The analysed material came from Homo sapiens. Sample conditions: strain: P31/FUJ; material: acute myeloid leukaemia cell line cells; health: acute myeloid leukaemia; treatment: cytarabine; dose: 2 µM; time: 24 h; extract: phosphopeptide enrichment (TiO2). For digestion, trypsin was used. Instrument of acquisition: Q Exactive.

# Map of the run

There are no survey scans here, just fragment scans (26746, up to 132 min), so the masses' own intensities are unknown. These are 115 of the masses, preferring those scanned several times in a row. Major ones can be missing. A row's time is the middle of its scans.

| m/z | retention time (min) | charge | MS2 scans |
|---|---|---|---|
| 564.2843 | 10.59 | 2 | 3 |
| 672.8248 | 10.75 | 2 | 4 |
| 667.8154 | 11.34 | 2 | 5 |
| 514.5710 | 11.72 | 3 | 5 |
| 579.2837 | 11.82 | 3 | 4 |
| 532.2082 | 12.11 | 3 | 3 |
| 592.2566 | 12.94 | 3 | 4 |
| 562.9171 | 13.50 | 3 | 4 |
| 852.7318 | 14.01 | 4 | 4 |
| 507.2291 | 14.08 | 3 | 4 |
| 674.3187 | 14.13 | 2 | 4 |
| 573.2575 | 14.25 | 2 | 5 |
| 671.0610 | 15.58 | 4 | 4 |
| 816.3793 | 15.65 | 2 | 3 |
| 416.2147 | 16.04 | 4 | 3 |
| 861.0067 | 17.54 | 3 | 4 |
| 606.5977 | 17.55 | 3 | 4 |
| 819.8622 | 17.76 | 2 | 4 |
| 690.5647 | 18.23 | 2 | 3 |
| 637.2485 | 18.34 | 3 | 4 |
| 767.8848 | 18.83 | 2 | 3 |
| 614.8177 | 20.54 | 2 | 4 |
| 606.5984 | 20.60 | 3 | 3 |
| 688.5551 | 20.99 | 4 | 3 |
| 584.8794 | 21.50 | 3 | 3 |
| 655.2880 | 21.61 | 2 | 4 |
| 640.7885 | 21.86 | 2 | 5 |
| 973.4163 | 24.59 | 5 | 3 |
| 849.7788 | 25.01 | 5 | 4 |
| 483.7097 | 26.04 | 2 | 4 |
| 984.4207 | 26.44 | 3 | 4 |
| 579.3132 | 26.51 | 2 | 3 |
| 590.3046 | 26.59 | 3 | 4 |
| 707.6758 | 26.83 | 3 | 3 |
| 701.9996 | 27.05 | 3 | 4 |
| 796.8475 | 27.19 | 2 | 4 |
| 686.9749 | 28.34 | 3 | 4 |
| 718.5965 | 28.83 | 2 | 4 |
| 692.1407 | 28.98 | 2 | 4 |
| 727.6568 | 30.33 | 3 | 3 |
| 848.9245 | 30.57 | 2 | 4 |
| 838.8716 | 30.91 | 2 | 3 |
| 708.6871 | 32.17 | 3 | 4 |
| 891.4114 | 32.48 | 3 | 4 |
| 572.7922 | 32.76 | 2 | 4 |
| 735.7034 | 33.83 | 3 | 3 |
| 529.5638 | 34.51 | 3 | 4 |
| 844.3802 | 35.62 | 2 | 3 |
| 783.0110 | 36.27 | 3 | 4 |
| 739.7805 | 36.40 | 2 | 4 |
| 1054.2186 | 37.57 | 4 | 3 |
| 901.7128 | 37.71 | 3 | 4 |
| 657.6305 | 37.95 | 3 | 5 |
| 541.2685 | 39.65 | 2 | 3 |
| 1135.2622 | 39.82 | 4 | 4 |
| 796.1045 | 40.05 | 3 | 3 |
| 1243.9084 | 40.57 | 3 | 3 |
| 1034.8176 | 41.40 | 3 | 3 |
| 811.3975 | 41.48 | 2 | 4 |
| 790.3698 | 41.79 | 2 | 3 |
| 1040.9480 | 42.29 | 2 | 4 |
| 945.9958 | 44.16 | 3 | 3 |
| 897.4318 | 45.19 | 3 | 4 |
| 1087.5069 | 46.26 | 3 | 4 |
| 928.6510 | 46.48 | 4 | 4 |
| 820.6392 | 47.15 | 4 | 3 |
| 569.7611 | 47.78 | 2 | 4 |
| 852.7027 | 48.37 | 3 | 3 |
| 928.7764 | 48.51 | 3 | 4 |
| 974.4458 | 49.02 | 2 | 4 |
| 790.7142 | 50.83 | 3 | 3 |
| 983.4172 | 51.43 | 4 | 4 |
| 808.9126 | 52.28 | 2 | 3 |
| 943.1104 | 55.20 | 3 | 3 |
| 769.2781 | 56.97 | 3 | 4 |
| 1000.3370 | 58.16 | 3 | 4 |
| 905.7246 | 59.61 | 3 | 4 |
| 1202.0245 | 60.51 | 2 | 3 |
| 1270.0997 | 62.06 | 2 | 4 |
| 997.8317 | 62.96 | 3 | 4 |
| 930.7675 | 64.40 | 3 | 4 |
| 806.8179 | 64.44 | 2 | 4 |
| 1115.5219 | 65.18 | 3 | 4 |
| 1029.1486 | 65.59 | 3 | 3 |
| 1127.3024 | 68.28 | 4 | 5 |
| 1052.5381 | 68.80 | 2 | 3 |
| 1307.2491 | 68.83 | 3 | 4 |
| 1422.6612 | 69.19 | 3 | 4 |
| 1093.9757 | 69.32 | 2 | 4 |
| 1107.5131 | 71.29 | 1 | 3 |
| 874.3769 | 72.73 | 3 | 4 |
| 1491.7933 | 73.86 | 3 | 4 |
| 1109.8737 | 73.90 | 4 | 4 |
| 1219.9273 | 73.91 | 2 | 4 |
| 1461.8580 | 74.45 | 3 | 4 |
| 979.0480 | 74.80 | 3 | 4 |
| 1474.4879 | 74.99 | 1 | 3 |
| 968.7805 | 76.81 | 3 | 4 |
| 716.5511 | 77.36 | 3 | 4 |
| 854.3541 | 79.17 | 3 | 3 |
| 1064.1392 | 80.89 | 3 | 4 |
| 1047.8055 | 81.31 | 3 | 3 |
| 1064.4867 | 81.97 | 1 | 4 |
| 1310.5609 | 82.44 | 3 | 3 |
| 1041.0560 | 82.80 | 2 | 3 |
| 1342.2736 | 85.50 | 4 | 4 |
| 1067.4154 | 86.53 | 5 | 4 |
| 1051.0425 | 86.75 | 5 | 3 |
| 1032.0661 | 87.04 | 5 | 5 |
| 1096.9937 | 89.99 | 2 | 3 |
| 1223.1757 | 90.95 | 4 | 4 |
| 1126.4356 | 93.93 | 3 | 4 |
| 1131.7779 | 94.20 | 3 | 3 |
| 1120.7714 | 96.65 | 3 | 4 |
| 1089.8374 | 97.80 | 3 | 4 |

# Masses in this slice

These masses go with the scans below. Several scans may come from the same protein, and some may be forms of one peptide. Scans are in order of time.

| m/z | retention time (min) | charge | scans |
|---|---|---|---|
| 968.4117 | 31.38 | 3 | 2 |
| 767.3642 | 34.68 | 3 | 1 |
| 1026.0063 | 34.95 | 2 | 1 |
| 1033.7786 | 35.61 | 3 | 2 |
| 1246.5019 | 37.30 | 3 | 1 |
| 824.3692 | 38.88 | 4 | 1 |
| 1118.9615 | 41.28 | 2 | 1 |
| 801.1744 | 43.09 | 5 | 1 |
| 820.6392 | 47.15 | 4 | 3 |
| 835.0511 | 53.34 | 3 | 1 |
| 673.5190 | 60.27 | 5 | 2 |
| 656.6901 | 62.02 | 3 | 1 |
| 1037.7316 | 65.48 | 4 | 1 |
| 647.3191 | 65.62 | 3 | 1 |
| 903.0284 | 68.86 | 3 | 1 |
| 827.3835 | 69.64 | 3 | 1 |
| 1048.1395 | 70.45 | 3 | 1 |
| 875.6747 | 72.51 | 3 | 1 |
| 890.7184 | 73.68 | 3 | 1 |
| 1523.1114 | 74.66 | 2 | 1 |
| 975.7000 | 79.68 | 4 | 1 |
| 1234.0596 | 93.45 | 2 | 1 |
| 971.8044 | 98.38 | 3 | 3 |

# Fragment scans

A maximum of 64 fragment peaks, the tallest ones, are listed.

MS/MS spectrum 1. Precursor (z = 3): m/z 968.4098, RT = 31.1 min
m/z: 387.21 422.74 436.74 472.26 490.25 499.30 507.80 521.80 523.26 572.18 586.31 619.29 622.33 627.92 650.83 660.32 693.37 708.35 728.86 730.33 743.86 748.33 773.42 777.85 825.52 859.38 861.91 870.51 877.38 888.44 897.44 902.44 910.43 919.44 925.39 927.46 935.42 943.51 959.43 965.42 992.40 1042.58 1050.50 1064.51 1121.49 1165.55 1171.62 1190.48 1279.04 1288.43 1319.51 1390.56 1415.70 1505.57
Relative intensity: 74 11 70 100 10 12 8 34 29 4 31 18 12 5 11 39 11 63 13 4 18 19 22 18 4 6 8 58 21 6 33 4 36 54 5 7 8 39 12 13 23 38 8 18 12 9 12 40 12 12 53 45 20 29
Top hit: HISGQHLVAVEEDAES(+79.97)EDEEEEDVK (very strong, 99%)
Interpreted peaks: b_7^2 (387.21); b_8^2 (436.74); b_9^2 (472.26); y_4 (490.25); b_10^2 (521.80); b_5 (523.26); b_11^2 (586.31); y_5 (619.29); b_12^2 (650.83); b_6 (660.32); b_13^2 (708.35); y_6-18 (730.33); b_14^2 (743.86); y_6 (748.33); b_7 (773.42); y_7-18 (859.38); y_7 (877.38); b_9 (943.51); y_8 (992.40); b_10 (1042.58); b_11 (1171.62); y_10-98 (1190.48); y_10 (1288.43); y_11-98 (1319.51); y_12-98 (1390.56); b_13 (1415.70); y_13-98 (1505.57)

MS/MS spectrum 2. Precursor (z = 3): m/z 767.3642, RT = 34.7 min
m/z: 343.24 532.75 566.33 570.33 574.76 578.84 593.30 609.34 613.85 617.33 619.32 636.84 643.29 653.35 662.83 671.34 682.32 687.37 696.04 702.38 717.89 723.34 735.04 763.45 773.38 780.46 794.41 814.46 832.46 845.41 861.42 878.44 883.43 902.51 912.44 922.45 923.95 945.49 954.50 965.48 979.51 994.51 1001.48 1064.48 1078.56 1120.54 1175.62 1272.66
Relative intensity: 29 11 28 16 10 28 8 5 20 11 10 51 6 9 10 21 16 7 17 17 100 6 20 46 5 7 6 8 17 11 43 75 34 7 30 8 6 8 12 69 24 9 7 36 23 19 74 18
Top hit: KS(+79.97)PSGPVKS(+79.97)PPLSPVGTT(+79.97)PVK (weak, 55%); or KSPS(+79.97)GPVKS(+79.97)PPLSPVGTT(+79.97)PVK (very weak, 15%); or KS(+79.97)PSGPVKS(+79.97)PPLSPVGT(+79.97)TPVK (very weak, 10%)
Same sequence; the site is what is uncertain.
Interpreted peaks (top candidate): y_3 (343.24); internal PSGPVK (566.33); b_12-98^2 (619.32); y_12^2 (636.84); b_13-98^2 (662.83); y_13-98^2 (671.34); y_6 (682.32); b_8-98 (763.45); y_8-98 (780.46); b_8 (861.42); y_8 (878.44); y_9 (965.48); y_10 (1078.56); y_11 (1175.62); y_12 (1272.66)

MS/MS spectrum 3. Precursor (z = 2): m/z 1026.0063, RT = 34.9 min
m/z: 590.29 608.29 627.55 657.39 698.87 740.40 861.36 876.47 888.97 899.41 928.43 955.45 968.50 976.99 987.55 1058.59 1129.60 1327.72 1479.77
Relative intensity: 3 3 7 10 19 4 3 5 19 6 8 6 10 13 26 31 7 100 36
Top hit: ASPVTTS(+79.97)PTAATTQNPVLSK (moderate, 80%); or AS(+79.97)PVTTSPTAATTQNPVLSK (very weak, 5%)
Same sequence; the site is what is uncertain.
Interpreted peaks (top candidate): y_6 (657.39); y_14-98^2 (698.87); y_9 (987.55); y_10 (1058.59); y_11 (1129.60); y_13 (1327.72)

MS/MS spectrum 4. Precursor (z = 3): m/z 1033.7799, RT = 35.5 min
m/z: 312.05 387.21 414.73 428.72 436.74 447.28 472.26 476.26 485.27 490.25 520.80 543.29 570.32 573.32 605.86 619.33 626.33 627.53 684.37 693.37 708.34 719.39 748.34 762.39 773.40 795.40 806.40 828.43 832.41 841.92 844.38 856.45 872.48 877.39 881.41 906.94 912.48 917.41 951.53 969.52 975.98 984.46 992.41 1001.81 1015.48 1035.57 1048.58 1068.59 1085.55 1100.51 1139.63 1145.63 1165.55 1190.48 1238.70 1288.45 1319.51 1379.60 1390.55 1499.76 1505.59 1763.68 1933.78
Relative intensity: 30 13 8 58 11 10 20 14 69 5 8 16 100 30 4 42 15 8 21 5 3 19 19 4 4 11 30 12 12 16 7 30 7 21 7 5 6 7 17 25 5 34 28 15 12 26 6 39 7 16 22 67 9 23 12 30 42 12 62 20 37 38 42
Compared with scan 1, the neutral mass is about 196.11 Da heavier. The peaks in common include that scan's y_4, y_6, y_7, y_8 and y_10. Shifted by that mass, divided by the ion's charge: that scan's b_7 to 969.52 (b_9 here), b_7^2 to 485.27 (b_9^2 here), b_9 to 1139.63 (b_11 here), b_9^2 to 570.32 (b_11^2 here), b_10 to 1238.70 (b_12 here).
Top hit: PVHISGQHLVAVEEDAES(+79.97)EDEEEEDVK (very strong, 99%)
Interpreted peaks: b_8^2 (428.72); b_4 (447.28); b_9-18^2 (476.26); b_9^2 (485.27); y_4 (490.25); b_11^2 (570.32); b_13^2 (684.37); b_7 (719.39); y_6 (748.34); b_15^2 (806.40); b_16^2 (841.92); b_8 (856.45); y_7 (877.39); b_9-18 (951.53); b_9 (969.52); y_8 (992.41); b_10 (1068.59); b_11 (1139.63); y_10-98 (1190.48); b_12 (1238.70); y_10 (1288.45); y_11-98 (1319.51); y_12-98 (1390.55); y_13-98 (1505.59); y_15-98 (1763.68); y_17-98 (1933.78)

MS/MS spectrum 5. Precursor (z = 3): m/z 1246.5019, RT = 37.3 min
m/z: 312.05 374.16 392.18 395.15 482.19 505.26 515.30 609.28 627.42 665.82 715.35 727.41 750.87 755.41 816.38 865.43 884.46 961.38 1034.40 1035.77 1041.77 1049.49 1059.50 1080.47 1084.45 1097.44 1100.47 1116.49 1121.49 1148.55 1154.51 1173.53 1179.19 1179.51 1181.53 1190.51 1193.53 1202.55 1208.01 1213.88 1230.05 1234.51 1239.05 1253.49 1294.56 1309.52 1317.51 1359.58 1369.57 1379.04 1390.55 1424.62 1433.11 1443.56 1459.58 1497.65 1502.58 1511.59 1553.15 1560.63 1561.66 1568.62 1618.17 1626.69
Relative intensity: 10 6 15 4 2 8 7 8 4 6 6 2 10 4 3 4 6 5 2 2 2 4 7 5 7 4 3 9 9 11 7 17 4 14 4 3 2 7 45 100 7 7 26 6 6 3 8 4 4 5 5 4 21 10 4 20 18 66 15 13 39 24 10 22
Top hit: EYVLLHESSDTSEIDRKDDEDEEEEEEVS(+79.97)DS (moderate, 75%); or EYVLLHESSDTSEIDRKDDEDEEEEEEVSDS(+79.97) (very weak, 10%)
Same sequence; the site is what is uncertain.
Interpreted peaks (top candidate): b_3 (392.18); b_4 (505.26); a_6 (727.41); b_6 (755.41); b_7 (884.46); y_16-98^2 (961.38); b_18^2 (1059.50); b_10 (1173.53); b_20^2 (1181.53); b_21-18^2 (1230.05); b_21^2 (1239.05); b_22-18^2 (1294.56); b_23-17^2 (1359.58); y_26-98^2 (1511.59); b_26-17^2 (1553.15); b_26^2 (1561.66)

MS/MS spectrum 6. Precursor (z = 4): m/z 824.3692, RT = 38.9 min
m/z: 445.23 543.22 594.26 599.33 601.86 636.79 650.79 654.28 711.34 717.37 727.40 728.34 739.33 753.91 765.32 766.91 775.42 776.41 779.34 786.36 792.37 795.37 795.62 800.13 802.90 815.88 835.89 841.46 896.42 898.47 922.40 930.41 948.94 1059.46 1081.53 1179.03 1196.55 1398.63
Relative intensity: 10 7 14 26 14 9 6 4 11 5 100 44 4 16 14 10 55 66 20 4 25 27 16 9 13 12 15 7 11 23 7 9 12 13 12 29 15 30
Top hit: HSDEGKEFEQIEQLKSDDS(+79.97)NGIENNVPR (strong, 85%)
Interpreted peaks: b_10^2 (594.26); y_5 (599.33); b_11^2 (650.79); b_6 (654.28); y_6-17 (711.34); b_7-18 (765.32); b_13^2 (779.34); b_14^2 (835.89); y_7 (841.46); y_8 (898.47); y_17-98^2 (948.94); y_10-98 (1081.53); y_11-98 (1196.55); y_13-98 (1398.63)

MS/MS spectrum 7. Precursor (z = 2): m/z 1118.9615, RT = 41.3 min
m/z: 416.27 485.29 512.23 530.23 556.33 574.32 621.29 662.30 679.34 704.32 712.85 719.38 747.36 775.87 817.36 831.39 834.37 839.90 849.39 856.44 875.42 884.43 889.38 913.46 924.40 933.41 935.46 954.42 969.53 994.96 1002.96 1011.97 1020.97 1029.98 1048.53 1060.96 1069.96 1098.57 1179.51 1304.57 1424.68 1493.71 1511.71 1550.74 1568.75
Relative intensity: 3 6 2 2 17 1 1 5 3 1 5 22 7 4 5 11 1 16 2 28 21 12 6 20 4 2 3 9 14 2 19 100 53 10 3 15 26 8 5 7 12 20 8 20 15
Top hit: SWAQGSS(+79.97)EQELHYAS(+79.97)LQR (weak, 55%); or SWAQGS(+79.97)SEQELHYAS(+79.97)LQR (weak, 40%)
Same sequence; the site is what is uncertain.
Interpreted peaks (top candidate): y_3 (416.27); y_4-98 (485.29); b_5-18 (512.23); b_5 (530.23); y_5-98 (556.33); y_6-98 (719.38); y_6 (817.36); y_7-98 (856.44); y_16-98^2 (933.41); y_7 (954.42); y_8-98 (969.53); prec-98^2 (1069.96); y_9-98 (1098.57); y_9-17 (1179.51)

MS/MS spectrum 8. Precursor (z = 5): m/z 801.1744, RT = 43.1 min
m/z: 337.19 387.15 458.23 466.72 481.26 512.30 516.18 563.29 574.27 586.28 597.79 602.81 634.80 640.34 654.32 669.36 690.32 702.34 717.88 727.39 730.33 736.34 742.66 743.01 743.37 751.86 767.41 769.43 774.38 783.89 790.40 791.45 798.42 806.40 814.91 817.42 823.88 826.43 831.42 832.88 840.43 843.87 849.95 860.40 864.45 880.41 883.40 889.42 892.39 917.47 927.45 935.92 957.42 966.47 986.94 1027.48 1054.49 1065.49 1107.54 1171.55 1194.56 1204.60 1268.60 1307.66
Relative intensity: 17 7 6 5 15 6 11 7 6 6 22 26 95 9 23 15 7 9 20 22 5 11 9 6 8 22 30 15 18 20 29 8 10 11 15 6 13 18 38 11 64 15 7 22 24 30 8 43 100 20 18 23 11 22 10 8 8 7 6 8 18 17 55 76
Top hit: NS(+79.97)PVTKT(+79.97)PPRDLPTIPGVTSPSSDEPPM(+15.99)EASQSHLR (moderate, 65%); or NS(+79.97)PVT(+79.97)KTPPRDLPTIPGVTSPSSDEPPM(+15.99)EASQSHLR (very weak, 10%); or NSPVT(+79.97)KT(+79.97)PPRDLPTIPGVTSPSSDEPPM(+15.99)EASQSHLR (very weak, 5%)
Same sequence; the site is what is uncertain.
Interpreted peaks (top candidate): internal PSSD (387.15); y_4 (512.30); y_10^2 (586.28); y_11-64^2 (602.81); y_11^2 (634.80); y_5 (640.34); y_12-18^2 (690.32); y_6 (727.39); b_14-98^2 (783.89); y_7 (798.42); b_14-18^2 (823.88); b_14^2 (832.88); b_15-98^2 (840.43); y_15^2 (843.87); y_16-64^2 (860.40); b_15-18^2 (880.41); y_16-18^2 (883.40); b_15^2 (889.42); y_16^2 (892.39); b_17-98^2 (917.47); y_8 (927.45); y_17^2 (935.92); b_17^2 (966.47); y_19-17^2 (1027.48); y_10 (1171.55); y_11 (1268.60)

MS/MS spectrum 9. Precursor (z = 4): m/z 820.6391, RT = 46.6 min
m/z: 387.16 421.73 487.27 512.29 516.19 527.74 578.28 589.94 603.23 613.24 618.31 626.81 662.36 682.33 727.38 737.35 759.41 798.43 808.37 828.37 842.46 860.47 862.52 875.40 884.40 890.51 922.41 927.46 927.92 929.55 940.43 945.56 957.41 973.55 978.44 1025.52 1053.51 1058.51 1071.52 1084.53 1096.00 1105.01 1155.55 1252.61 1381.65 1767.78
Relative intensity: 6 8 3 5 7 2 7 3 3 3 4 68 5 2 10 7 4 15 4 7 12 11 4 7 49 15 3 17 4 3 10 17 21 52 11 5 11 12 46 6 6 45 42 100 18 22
Top hit: T(+79.97)PPRDLPTIPGVTSPSSDEPPMEASQSHLR (very strong, 99%)
Interpreted peaks: b_9-98^2 (487.27); y_4 (512.29); internal PSSDE (516.19); y_10^2 (578.28); y_16^3 (589.94); internal PSSDEP (613.24); y_11^2 (626.81); b_6-98 (662.36); y_12-18^2 (682.33); y_6 (727.38); b_7-98 (759.41); b_8-98 (860.47); y_16-18^2 (875.40); y_16^2 (884.40); y_8 (927.46); y_17^2 (927.92); b_8-18 (940.43); b_9-98 (973.55); y_18^2 (978.44); b_9-18 (1053.51); y_9 (1058.51); b_9 (1071.52); y_21-18^2 (1096.00); y_21^2 (1105.01); y_10 (1155.55); y_11 (1252.61); y_12 (1381.65); y_16 (1767.78)

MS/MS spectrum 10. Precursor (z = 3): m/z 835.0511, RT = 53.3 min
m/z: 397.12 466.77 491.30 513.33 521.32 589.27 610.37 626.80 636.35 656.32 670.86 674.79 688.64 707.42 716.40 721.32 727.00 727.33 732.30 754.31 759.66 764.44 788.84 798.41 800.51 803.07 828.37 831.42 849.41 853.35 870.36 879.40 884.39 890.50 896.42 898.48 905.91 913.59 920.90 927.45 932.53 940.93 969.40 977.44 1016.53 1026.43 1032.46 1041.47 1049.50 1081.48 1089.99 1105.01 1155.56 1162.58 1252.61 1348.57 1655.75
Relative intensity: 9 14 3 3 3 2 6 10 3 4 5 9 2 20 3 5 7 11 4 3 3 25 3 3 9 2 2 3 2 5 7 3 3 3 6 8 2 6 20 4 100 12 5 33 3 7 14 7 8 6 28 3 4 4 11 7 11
Top hit: TIPGVTS(+79.97)PSSDEPPMEASQSHLR (very weak, 30%); or T(+79.97)IPGVTSPSSDEPPMEASQSHLR (very weak, 20%); or TIPGVT(+79.97)SPSSDEPPMEASQSHLR (very weak, 5%)
Same sequence; the site is what is uncertain.
Interpreted peaks (top candidate): y_11^2 (626.80); y_7 (798.41); y_16^2 (884.39); y_8 (927.45); y_9-17 (1041.47); y_10 (1155.56); y_11 (1252.61); b_13 (1348.57)

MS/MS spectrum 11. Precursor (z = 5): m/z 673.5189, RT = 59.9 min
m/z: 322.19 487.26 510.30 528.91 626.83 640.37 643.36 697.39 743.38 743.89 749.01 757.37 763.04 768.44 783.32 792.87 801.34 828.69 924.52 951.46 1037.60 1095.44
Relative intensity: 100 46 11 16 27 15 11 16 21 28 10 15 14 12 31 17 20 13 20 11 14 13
Top hit: RVVLGDGVQLPPGDYSTT(+79.97)PGGTLFSTT(+79.97)PGGTR (very weak, 15%); or RVVLGDGVQLPPGDYSTTPGGTLFS(+79.97)TT(+79.97)PGGTR (very weak, 5%); or RVVLGDGVQLPPGDYS(+79.97)TTPGGTLFSTT(+79.97)PGGTR (very weak, 5%)
Same sequence; the site is what is uncertain.
Interpreted peaks (top candidate): y_5 (487.26); b_10-18^2 (510.30); b_6 (640.37); b_7 (697.39); b_9 (924.52); b_10 (1037.60)

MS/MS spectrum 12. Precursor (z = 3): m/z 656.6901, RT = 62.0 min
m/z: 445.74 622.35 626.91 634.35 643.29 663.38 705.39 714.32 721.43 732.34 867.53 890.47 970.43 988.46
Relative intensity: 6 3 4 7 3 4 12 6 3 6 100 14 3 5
Top hit: S(+79.97)PVSPLAAQGIPLPAQLTK (very weak, 30%); or SPVS(+79.97)PLAAQGIPLPAQLTK (very weak, 30%)
Same sequence; the site is what is uncertain.
Interpreted peaks (top candidate): b_7-98 (634.35); b_6-18 (643.29); b_8-98 (705.39); b_7-18 (714.32); b_7 (732.34); y_8 (867.53); b_10-98 (890.47); b_10-18 (970.43); b_10 (988.46)

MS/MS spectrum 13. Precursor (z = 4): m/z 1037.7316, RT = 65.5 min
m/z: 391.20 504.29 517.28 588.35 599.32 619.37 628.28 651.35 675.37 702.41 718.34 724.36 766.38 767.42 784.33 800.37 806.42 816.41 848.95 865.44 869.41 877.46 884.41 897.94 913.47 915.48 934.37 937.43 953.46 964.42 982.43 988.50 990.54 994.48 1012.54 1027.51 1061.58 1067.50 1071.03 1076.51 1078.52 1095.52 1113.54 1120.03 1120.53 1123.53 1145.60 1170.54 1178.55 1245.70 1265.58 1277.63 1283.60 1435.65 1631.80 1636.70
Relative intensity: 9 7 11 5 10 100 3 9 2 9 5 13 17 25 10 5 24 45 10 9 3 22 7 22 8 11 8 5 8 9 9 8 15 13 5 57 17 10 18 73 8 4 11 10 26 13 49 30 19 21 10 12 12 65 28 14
Top hit: LQFQVPEGLC(+57.02)ASS(+79.97)PTLTSPMEYPSPVNSLHT(+79.97)PPLHR (moderate, 65%); or LQFQVPEGLC(+57.02)AS(+79.97)SPTLTSPMEYPSPVNSLHT(+79.97)PPLHR (very weak, 15%); or LQFQVPEGLC(+57.02)ASSPT(+79.97)LTSPMEYPSPVNSLHT(+79.97)PPLHR (very weak, 5%)
Same sequence; the site is what is uncertain.
Interpreted peaks (top candidate): b_4 (517.28); b_5-17 (599.32); y_5 (619.37); internal PEGLC(+57.02)A (628.28); y_12-98^2 (675.37); y_6-98 (702.41); y_12^2 (724.36); y_14-98^2 (767.42); y_6 (800.37); y_14^2 (816.41); y_15-98^2 (848.95); y_15^2 (897.94); y_16-98^2 (913.47); y_7 (937.43); y_16-18^2 (953.46); b_9 (1012.54); y_18-98^2 (1027.51); y_18-18^2 (1067.50); y_19-98^2 (1071.03); y_18^2 (1076.51); y_19^2 (1120.03); y_9-17 (1120.53); y_20^2 (1170.54); y_14 (1631.80)

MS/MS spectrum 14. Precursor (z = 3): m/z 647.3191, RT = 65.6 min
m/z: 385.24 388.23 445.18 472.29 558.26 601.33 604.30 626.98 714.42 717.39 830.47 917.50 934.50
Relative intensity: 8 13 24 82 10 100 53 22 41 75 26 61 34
Top hit: LDGLVET(+79.97)PTGYIESLPR (weak, 60%); or LDGLVETPT(+79.97)GYIESLPR (very weak, 30%)
Same sequence; the site is what is uncertain.
Interpreted peaks (top candidate): y_4 (472.29); y_5 (601.33); y_6 (714.42); y_8 (934.50)

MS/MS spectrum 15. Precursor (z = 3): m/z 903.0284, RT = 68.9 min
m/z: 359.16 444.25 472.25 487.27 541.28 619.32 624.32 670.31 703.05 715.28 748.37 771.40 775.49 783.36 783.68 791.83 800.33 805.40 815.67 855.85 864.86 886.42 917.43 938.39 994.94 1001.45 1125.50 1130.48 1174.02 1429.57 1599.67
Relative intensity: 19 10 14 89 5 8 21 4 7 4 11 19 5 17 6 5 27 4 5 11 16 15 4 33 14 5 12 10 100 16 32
Top hit: DM(+15.99)PGGFLFEGLS(+79.97)DDEDDFHPNTR (very strong, 99%)
Interpreted peaks: y_4 (487.27); y_5 (624.32); y_12-98^2 (715.28); y_6 (771.40); y_14-98^2 (800.33); y_15-98^2 (864.86); y_7 (886.42); y_16-98^2 (938.39); y_17-98^2 (994.94); y_8 (1001.45); y_20-98^2 (1125.50); y_9 (1130.48); y_21-98^2 (1174.02); y_12-98 (1429.57); y_14-98 (1599.67)

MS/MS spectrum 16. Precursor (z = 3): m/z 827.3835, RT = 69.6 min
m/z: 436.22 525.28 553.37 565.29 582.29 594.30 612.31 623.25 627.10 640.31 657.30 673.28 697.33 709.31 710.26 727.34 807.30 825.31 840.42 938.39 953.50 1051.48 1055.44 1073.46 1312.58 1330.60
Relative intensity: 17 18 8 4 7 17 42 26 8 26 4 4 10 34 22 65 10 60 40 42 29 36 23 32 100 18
Top hit: EGPLGWSSDGSLGSVLLDSPSS(+79.97)PR (moderate, 65%); or EGPLGWSSDGSLGSVLLDSPS(+79.97)SPR (very weak, 25%)
Same sequence; the site is what is uncertain.
Interpreted peaks (top candidate): b_5-18 (436.22); y_5-98 (525.28); y_6-98 (612.31); y_5 (623.25); b_6 (640.31); b_7 (727.34); y_7-18 (807.30); y_7 (825.31); y_8-98 (840.42); y_8 (938.39); y_9-98 (953.50); y_9 (1051.48); b_11-18 (1055.44); b_11 (1073.46); b_14-18 (1312.58); b_14 (1330.60)

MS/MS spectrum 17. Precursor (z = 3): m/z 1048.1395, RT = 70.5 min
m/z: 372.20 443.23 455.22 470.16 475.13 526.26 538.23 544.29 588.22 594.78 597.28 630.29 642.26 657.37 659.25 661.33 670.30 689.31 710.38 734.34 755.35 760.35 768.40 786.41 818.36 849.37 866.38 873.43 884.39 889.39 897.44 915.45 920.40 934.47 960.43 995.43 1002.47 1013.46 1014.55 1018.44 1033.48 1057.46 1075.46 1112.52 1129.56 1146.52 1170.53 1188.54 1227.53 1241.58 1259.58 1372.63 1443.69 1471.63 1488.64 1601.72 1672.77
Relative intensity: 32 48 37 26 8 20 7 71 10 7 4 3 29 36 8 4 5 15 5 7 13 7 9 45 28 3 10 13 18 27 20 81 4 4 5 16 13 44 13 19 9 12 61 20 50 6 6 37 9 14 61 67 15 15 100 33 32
Top hit: AIPELDAYEAEGLALDDEDVEELTAS(+79.97)QR (strong, 95%); or AIPELDAYEAEGLALDDEDVEELT(+79.97)ASQR (very weak, 5%)
Same sequence; the site is what is uncertain.
Interpreted peaks (top candidate): y_3-98 (372.20); y_4-98 (443.23); internal PELD (455.22); internal DDED (475.13); y_5-98 (544.29); y_5 (642.26); y_6-98 (657.37); b_7 (710.38); y_6 (755.35); y_7-98 (786.41); y_7-18 (866.38); b_8 (873.43); y_7 (884.39); y_8-98 (915.45); y_8-18 (995.43); b_9 (1002.47); y_9 (1112.52); y_10-98 (1129.56); y_10 (1227.53); b_12-18 (1241.58); b_12 (1259.58); b_14 (1443.69); y_13-98 (1488.64); y_14-98 (1601.72); y_15-98 (1672.77)

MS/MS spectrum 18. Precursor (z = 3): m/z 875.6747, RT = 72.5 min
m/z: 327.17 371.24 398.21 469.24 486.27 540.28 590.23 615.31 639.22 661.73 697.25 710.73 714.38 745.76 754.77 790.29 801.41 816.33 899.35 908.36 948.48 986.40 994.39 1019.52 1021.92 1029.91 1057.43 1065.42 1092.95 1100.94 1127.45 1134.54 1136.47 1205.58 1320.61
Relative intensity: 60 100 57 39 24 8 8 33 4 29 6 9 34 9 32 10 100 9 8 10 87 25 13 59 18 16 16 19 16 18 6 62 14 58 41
Top hit: AAAAAAAGDS(+79.97)DS(+79.97)WDADAFSVEDPVR (strong, 90%)
Interpreted peaks: y_3 (371.24); y_4-17 (469.24); y_4 (486.27); y_5 (615.31); y_6 (714.38); y_7 (801.41); y_8 (948.48); y_9 (1019.52); y_10 (1134.54); y_11 (1205.58); y_12 (1320.61)

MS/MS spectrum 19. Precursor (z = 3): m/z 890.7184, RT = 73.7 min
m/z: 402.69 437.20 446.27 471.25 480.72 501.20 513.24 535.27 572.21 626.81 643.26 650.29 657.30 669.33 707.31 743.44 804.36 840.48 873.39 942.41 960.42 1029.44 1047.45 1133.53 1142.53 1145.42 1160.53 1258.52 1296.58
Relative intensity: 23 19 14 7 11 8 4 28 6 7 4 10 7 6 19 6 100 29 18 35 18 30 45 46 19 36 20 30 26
Top hit: GPGS(+79.97)RPQISKES(+79.97)SMERNPYFDK (very weak, 20%); or GPGS(+79.97)RPQISKESS(+79.97)MERNPYFDK (very weak, 20%); or GPGS(+79.97)RPQIS(+79.97)KESSMERNPYFDK (very weak, 5%); or GPGS(+79.97)RPQISKESSMERNPY(+79.97)FDK (very weak, 5%)
Same sequence; the site is what is uncertain.
Interpreted peaks (top candidate): b_8^2 (437.20); b_9^2 (480.72); y_5 (669.33); b_8 (873.39); b_9-18 (942.41); b_9 (960.42); y_20^2 (1258.52)

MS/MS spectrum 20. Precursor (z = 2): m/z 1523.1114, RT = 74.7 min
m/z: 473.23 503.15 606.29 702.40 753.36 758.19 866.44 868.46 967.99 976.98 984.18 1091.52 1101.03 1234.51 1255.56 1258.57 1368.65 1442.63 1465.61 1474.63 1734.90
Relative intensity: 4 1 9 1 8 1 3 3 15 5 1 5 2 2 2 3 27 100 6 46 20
Top hit: (+42.01)-M(+15.99)EDSMDMDMS(+79.97)PLRPQNYLFGC(+57.02)ELK (weak, 55%); or (+42.01)-M(+15.99)EDS(+79.97)MDMDMSPLRPQNYLFGC(+57.02)ELK (very weak, 15%); or (+42.01)-MEDS(+79.97)M(+15.99)DMDMSPLRPQNYLFGC(+57.02)ELK (very weak, 10%); or (+42.01)-MEDS(+79.97)MDM(+15.99)DMSPLRPQNYLFGC(+57.02)ELK (very weak, 5%)
Same sequence; the site is what is uncertain.
Interpreted peaks (top candidate): y_5 (606.29); y_6 (753.36); y_7 (866.44); y_16-98^2 (967.99); y_11 (1368.65); y_14 (1734.90)

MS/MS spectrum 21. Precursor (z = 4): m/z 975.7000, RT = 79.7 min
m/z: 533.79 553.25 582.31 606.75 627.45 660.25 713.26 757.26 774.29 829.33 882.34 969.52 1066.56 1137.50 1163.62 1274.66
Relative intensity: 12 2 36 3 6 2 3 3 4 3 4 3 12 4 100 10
Top hit: SVNEDDNPPS(+79.97)PIGGDM(+15.99)MDSLISQLQPPPQQQPFPK (very weak, 25%); or SVNEDDNPPS(+79.97)PIGGDMM(+15.99)DSLISQLQPPPQQQPFPK (very weak, 25%); or SVNEDDNPPSPIGGDM(+15.99)MDSLIS(+79.97)QLQPPPQQQPFPK (very weak, 5%); or SVNEDDNPPSPIGGDM(+15.99)MDS(+79.97)LISQLQPPPQQQPFPK (very weak, 5%)
Same sequence; the site is what is uncertain.
Interpreted peaks (top candidate): y_9^2 (533.79); y_10^2 (582.31); b_6 (660.25); b_7-17 (757.26); b_7 (774.29); y_8 (969.52); y_9 (1066.56); y_10 (1163.62); y_11-17 (1274.66)

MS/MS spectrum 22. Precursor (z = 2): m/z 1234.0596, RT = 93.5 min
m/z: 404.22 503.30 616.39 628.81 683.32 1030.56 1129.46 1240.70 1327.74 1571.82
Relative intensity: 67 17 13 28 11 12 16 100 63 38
Top hit: GAGWLS(+79.97)EDEDSPLDALDLVWAK (strong, 85%)
Interpreted peaks: y_4 (503.30); y_5 (616.39); b_7-98 (683.32); y_9 (1030.56); b_11-98 (1129.46); y_11 (1240.70); y_12 (1327.74); y_14 (1571.82)

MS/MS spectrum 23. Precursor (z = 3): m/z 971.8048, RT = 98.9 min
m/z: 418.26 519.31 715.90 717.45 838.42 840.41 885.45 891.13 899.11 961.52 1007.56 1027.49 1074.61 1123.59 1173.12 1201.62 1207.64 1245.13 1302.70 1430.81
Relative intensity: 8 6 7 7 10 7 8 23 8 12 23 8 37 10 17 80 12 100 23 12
Top hit: GS(+79.97)SLSGTDDGAQEVVKDILEDVVTSAIK (weak, 60%); or GSS(+79.97)LSGTDDGAQEVVKDILEDVVTSAIK (very weak, 30%)
Same sequence; the site is what is uncertain.
Interpreted peaks (top candidate): y_5 (519.31); y_13^2 (715.90); y_7 (717.45); y_9 (961.52); y_19^2 (1007.56); y_10 (1074.61); y_22^2 (1173.12); y_23^2 (1201.62); y_24^2 (1245.13); y_12 (1302.70); y_13 (1430.81)

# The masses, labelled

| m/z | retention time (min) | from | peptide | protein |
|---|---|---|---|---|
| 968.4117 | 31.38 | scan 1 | HISGQHLVAVEEDAES(+79.97)EDEEEEDVK | NPM1 |
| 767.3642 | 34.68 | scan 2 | KS(+79.97)PSGPVKS(+79.97)PPLSPVGTT(+79.97)PVK (site uncertain) | C2orf49 |
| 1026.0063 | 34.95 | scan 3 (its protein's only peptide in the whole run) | ASPVTTS(+79.97)PTAATTQNPVLSK (site uncertain) | LCOR (or a close relative) (rests on one peptide) |
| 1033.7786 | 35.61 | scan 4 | PVHISGQHLVAVEEDAES(+79.97)EDEEEEDVK | NPM1 |
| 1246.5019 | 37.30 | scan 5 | EYVLLHESSDTSEIDRKDDEDEEEEEEVS(+79.97)DS (site uncertain) | SNIP1 |
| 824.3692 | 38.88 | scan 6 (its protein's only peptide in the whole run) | HSDEGKEFEQIEQLKSDDS(+79.97)NGIENNVPR | EMB (rests on one peptide) |
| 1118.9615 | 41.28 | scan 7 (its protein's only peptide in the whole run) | SWAQGSS(+79.97)EQELHYAS(+79.97)LQR (site uncertain) | LST1 (rests on one peptide) |
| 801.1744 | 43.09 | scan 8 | NS(+79.97)PVTKT(+79.97)PPRDLPTIPGVTSPSSDEPPM(+15.99)EASQSHLR (site uncertain) | EIF4EBP1 |
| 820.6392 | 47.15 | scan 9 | T(+79.97)PPRDLPTIPGVTSPSSDEPPMEASQSHLR | EIF4EBP1 |
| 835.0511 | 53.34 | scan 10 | TIPGVTS(+79.97)PSSDEPPMEASQSHLR (only a guess) | EIF4EBP1, if the peptide is right |
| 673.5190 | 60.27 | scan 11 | RVVLGDGVQLPPGDYSTT(+79.97)PGGTLFSTT(+79.97)PGGTR (only a guess) | EIF4EBP1, if the peptide is right |
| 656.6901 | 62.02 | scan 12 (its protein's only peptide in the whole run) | S(+79.97)PVSPLAAQGIPLPAQLTK (only a guess) | KCTD15, if the peptide is right (rests on one peptide) |
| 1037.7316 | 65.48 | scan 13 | LQFQVPEGLC(+57.02)ASS(+79.97)PTLTSPMEYPSPVNSLHT(+79.97)PPLHR (site uncertain) | PTK2B |
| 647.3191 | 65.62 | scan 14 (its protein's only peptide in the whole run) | LDGLVET(+79.97)PTGYIESLPR (site uncertain) | NAP1L1 (rests on one peptide) |
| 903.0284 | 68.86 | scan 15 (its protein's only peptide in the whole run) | DM(+15.99)PGGFLFEGLS(+79.97)DDEDDFHPNTR | UBL7 (rests on one peptide) |
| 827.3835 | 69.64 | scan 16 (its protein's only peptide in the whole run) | EGPLGWSSDGSLGSVLLDSPSS(+79.97)PR (site uncertain) | LIMD1 (rests on one peptide) |
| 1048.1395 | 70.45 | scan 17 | AIPELDAYEAEGLALDDEDVEELTAS(+79.97)QR (site uncertain) | MCM2 |
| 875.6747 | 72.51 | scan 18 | AAAAAAAGDS(+79.97)DS(+79.97)WDADAFSVEDPVR | EIF3J |
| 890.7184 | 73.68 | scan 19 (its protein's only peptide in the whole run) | GPGS(+79.97)RPQISKES(+79.97)SMERNPYFDK (only a guess) | TNRC6A, if the peptide is right (rests on one peptide) |
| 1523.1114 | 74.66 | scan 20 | (+42.01)-M(+15.99)EDSMDMDMS(+79.97)PLRPQNYLFGC(+57.02)ELK (site uncertain) | NPM1 |
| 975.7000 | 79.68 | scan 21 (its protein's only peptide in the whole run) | SVNEDDNPPS(+79.97)PIGGDM(+15.99)MDSLISQLQPPPQQQPFPK (only a guess) | MED14, if the peptide is right (rests on one peptide) |
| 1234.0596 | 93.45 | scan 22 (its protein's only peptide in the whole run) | GAGWLS(+79.97)EDEDSPLDALDLVWAK | BRPF1 (rests on one peptide) |
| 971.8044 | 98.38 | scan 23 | GS(+79.97)SLSGTDDGAQEVVKDILEDVVTSAIK (site uncertain) | ARFGEF2 |

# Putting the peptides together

- Scans 1, 4 and 20: 3 peptides of Nucleophosmin (NPM1, P06748). These scans cover residues 1-24 and 108-134 of its 294 residues.
- Scans 8 and 9: 2 peptides of Eukaryotic translation initiation factor 4E-binding protein 1 (EIF4EBP1, Q13541). These scans cover residues 64-99 of its 118 residues. Scans 10 and 11 may belong here too.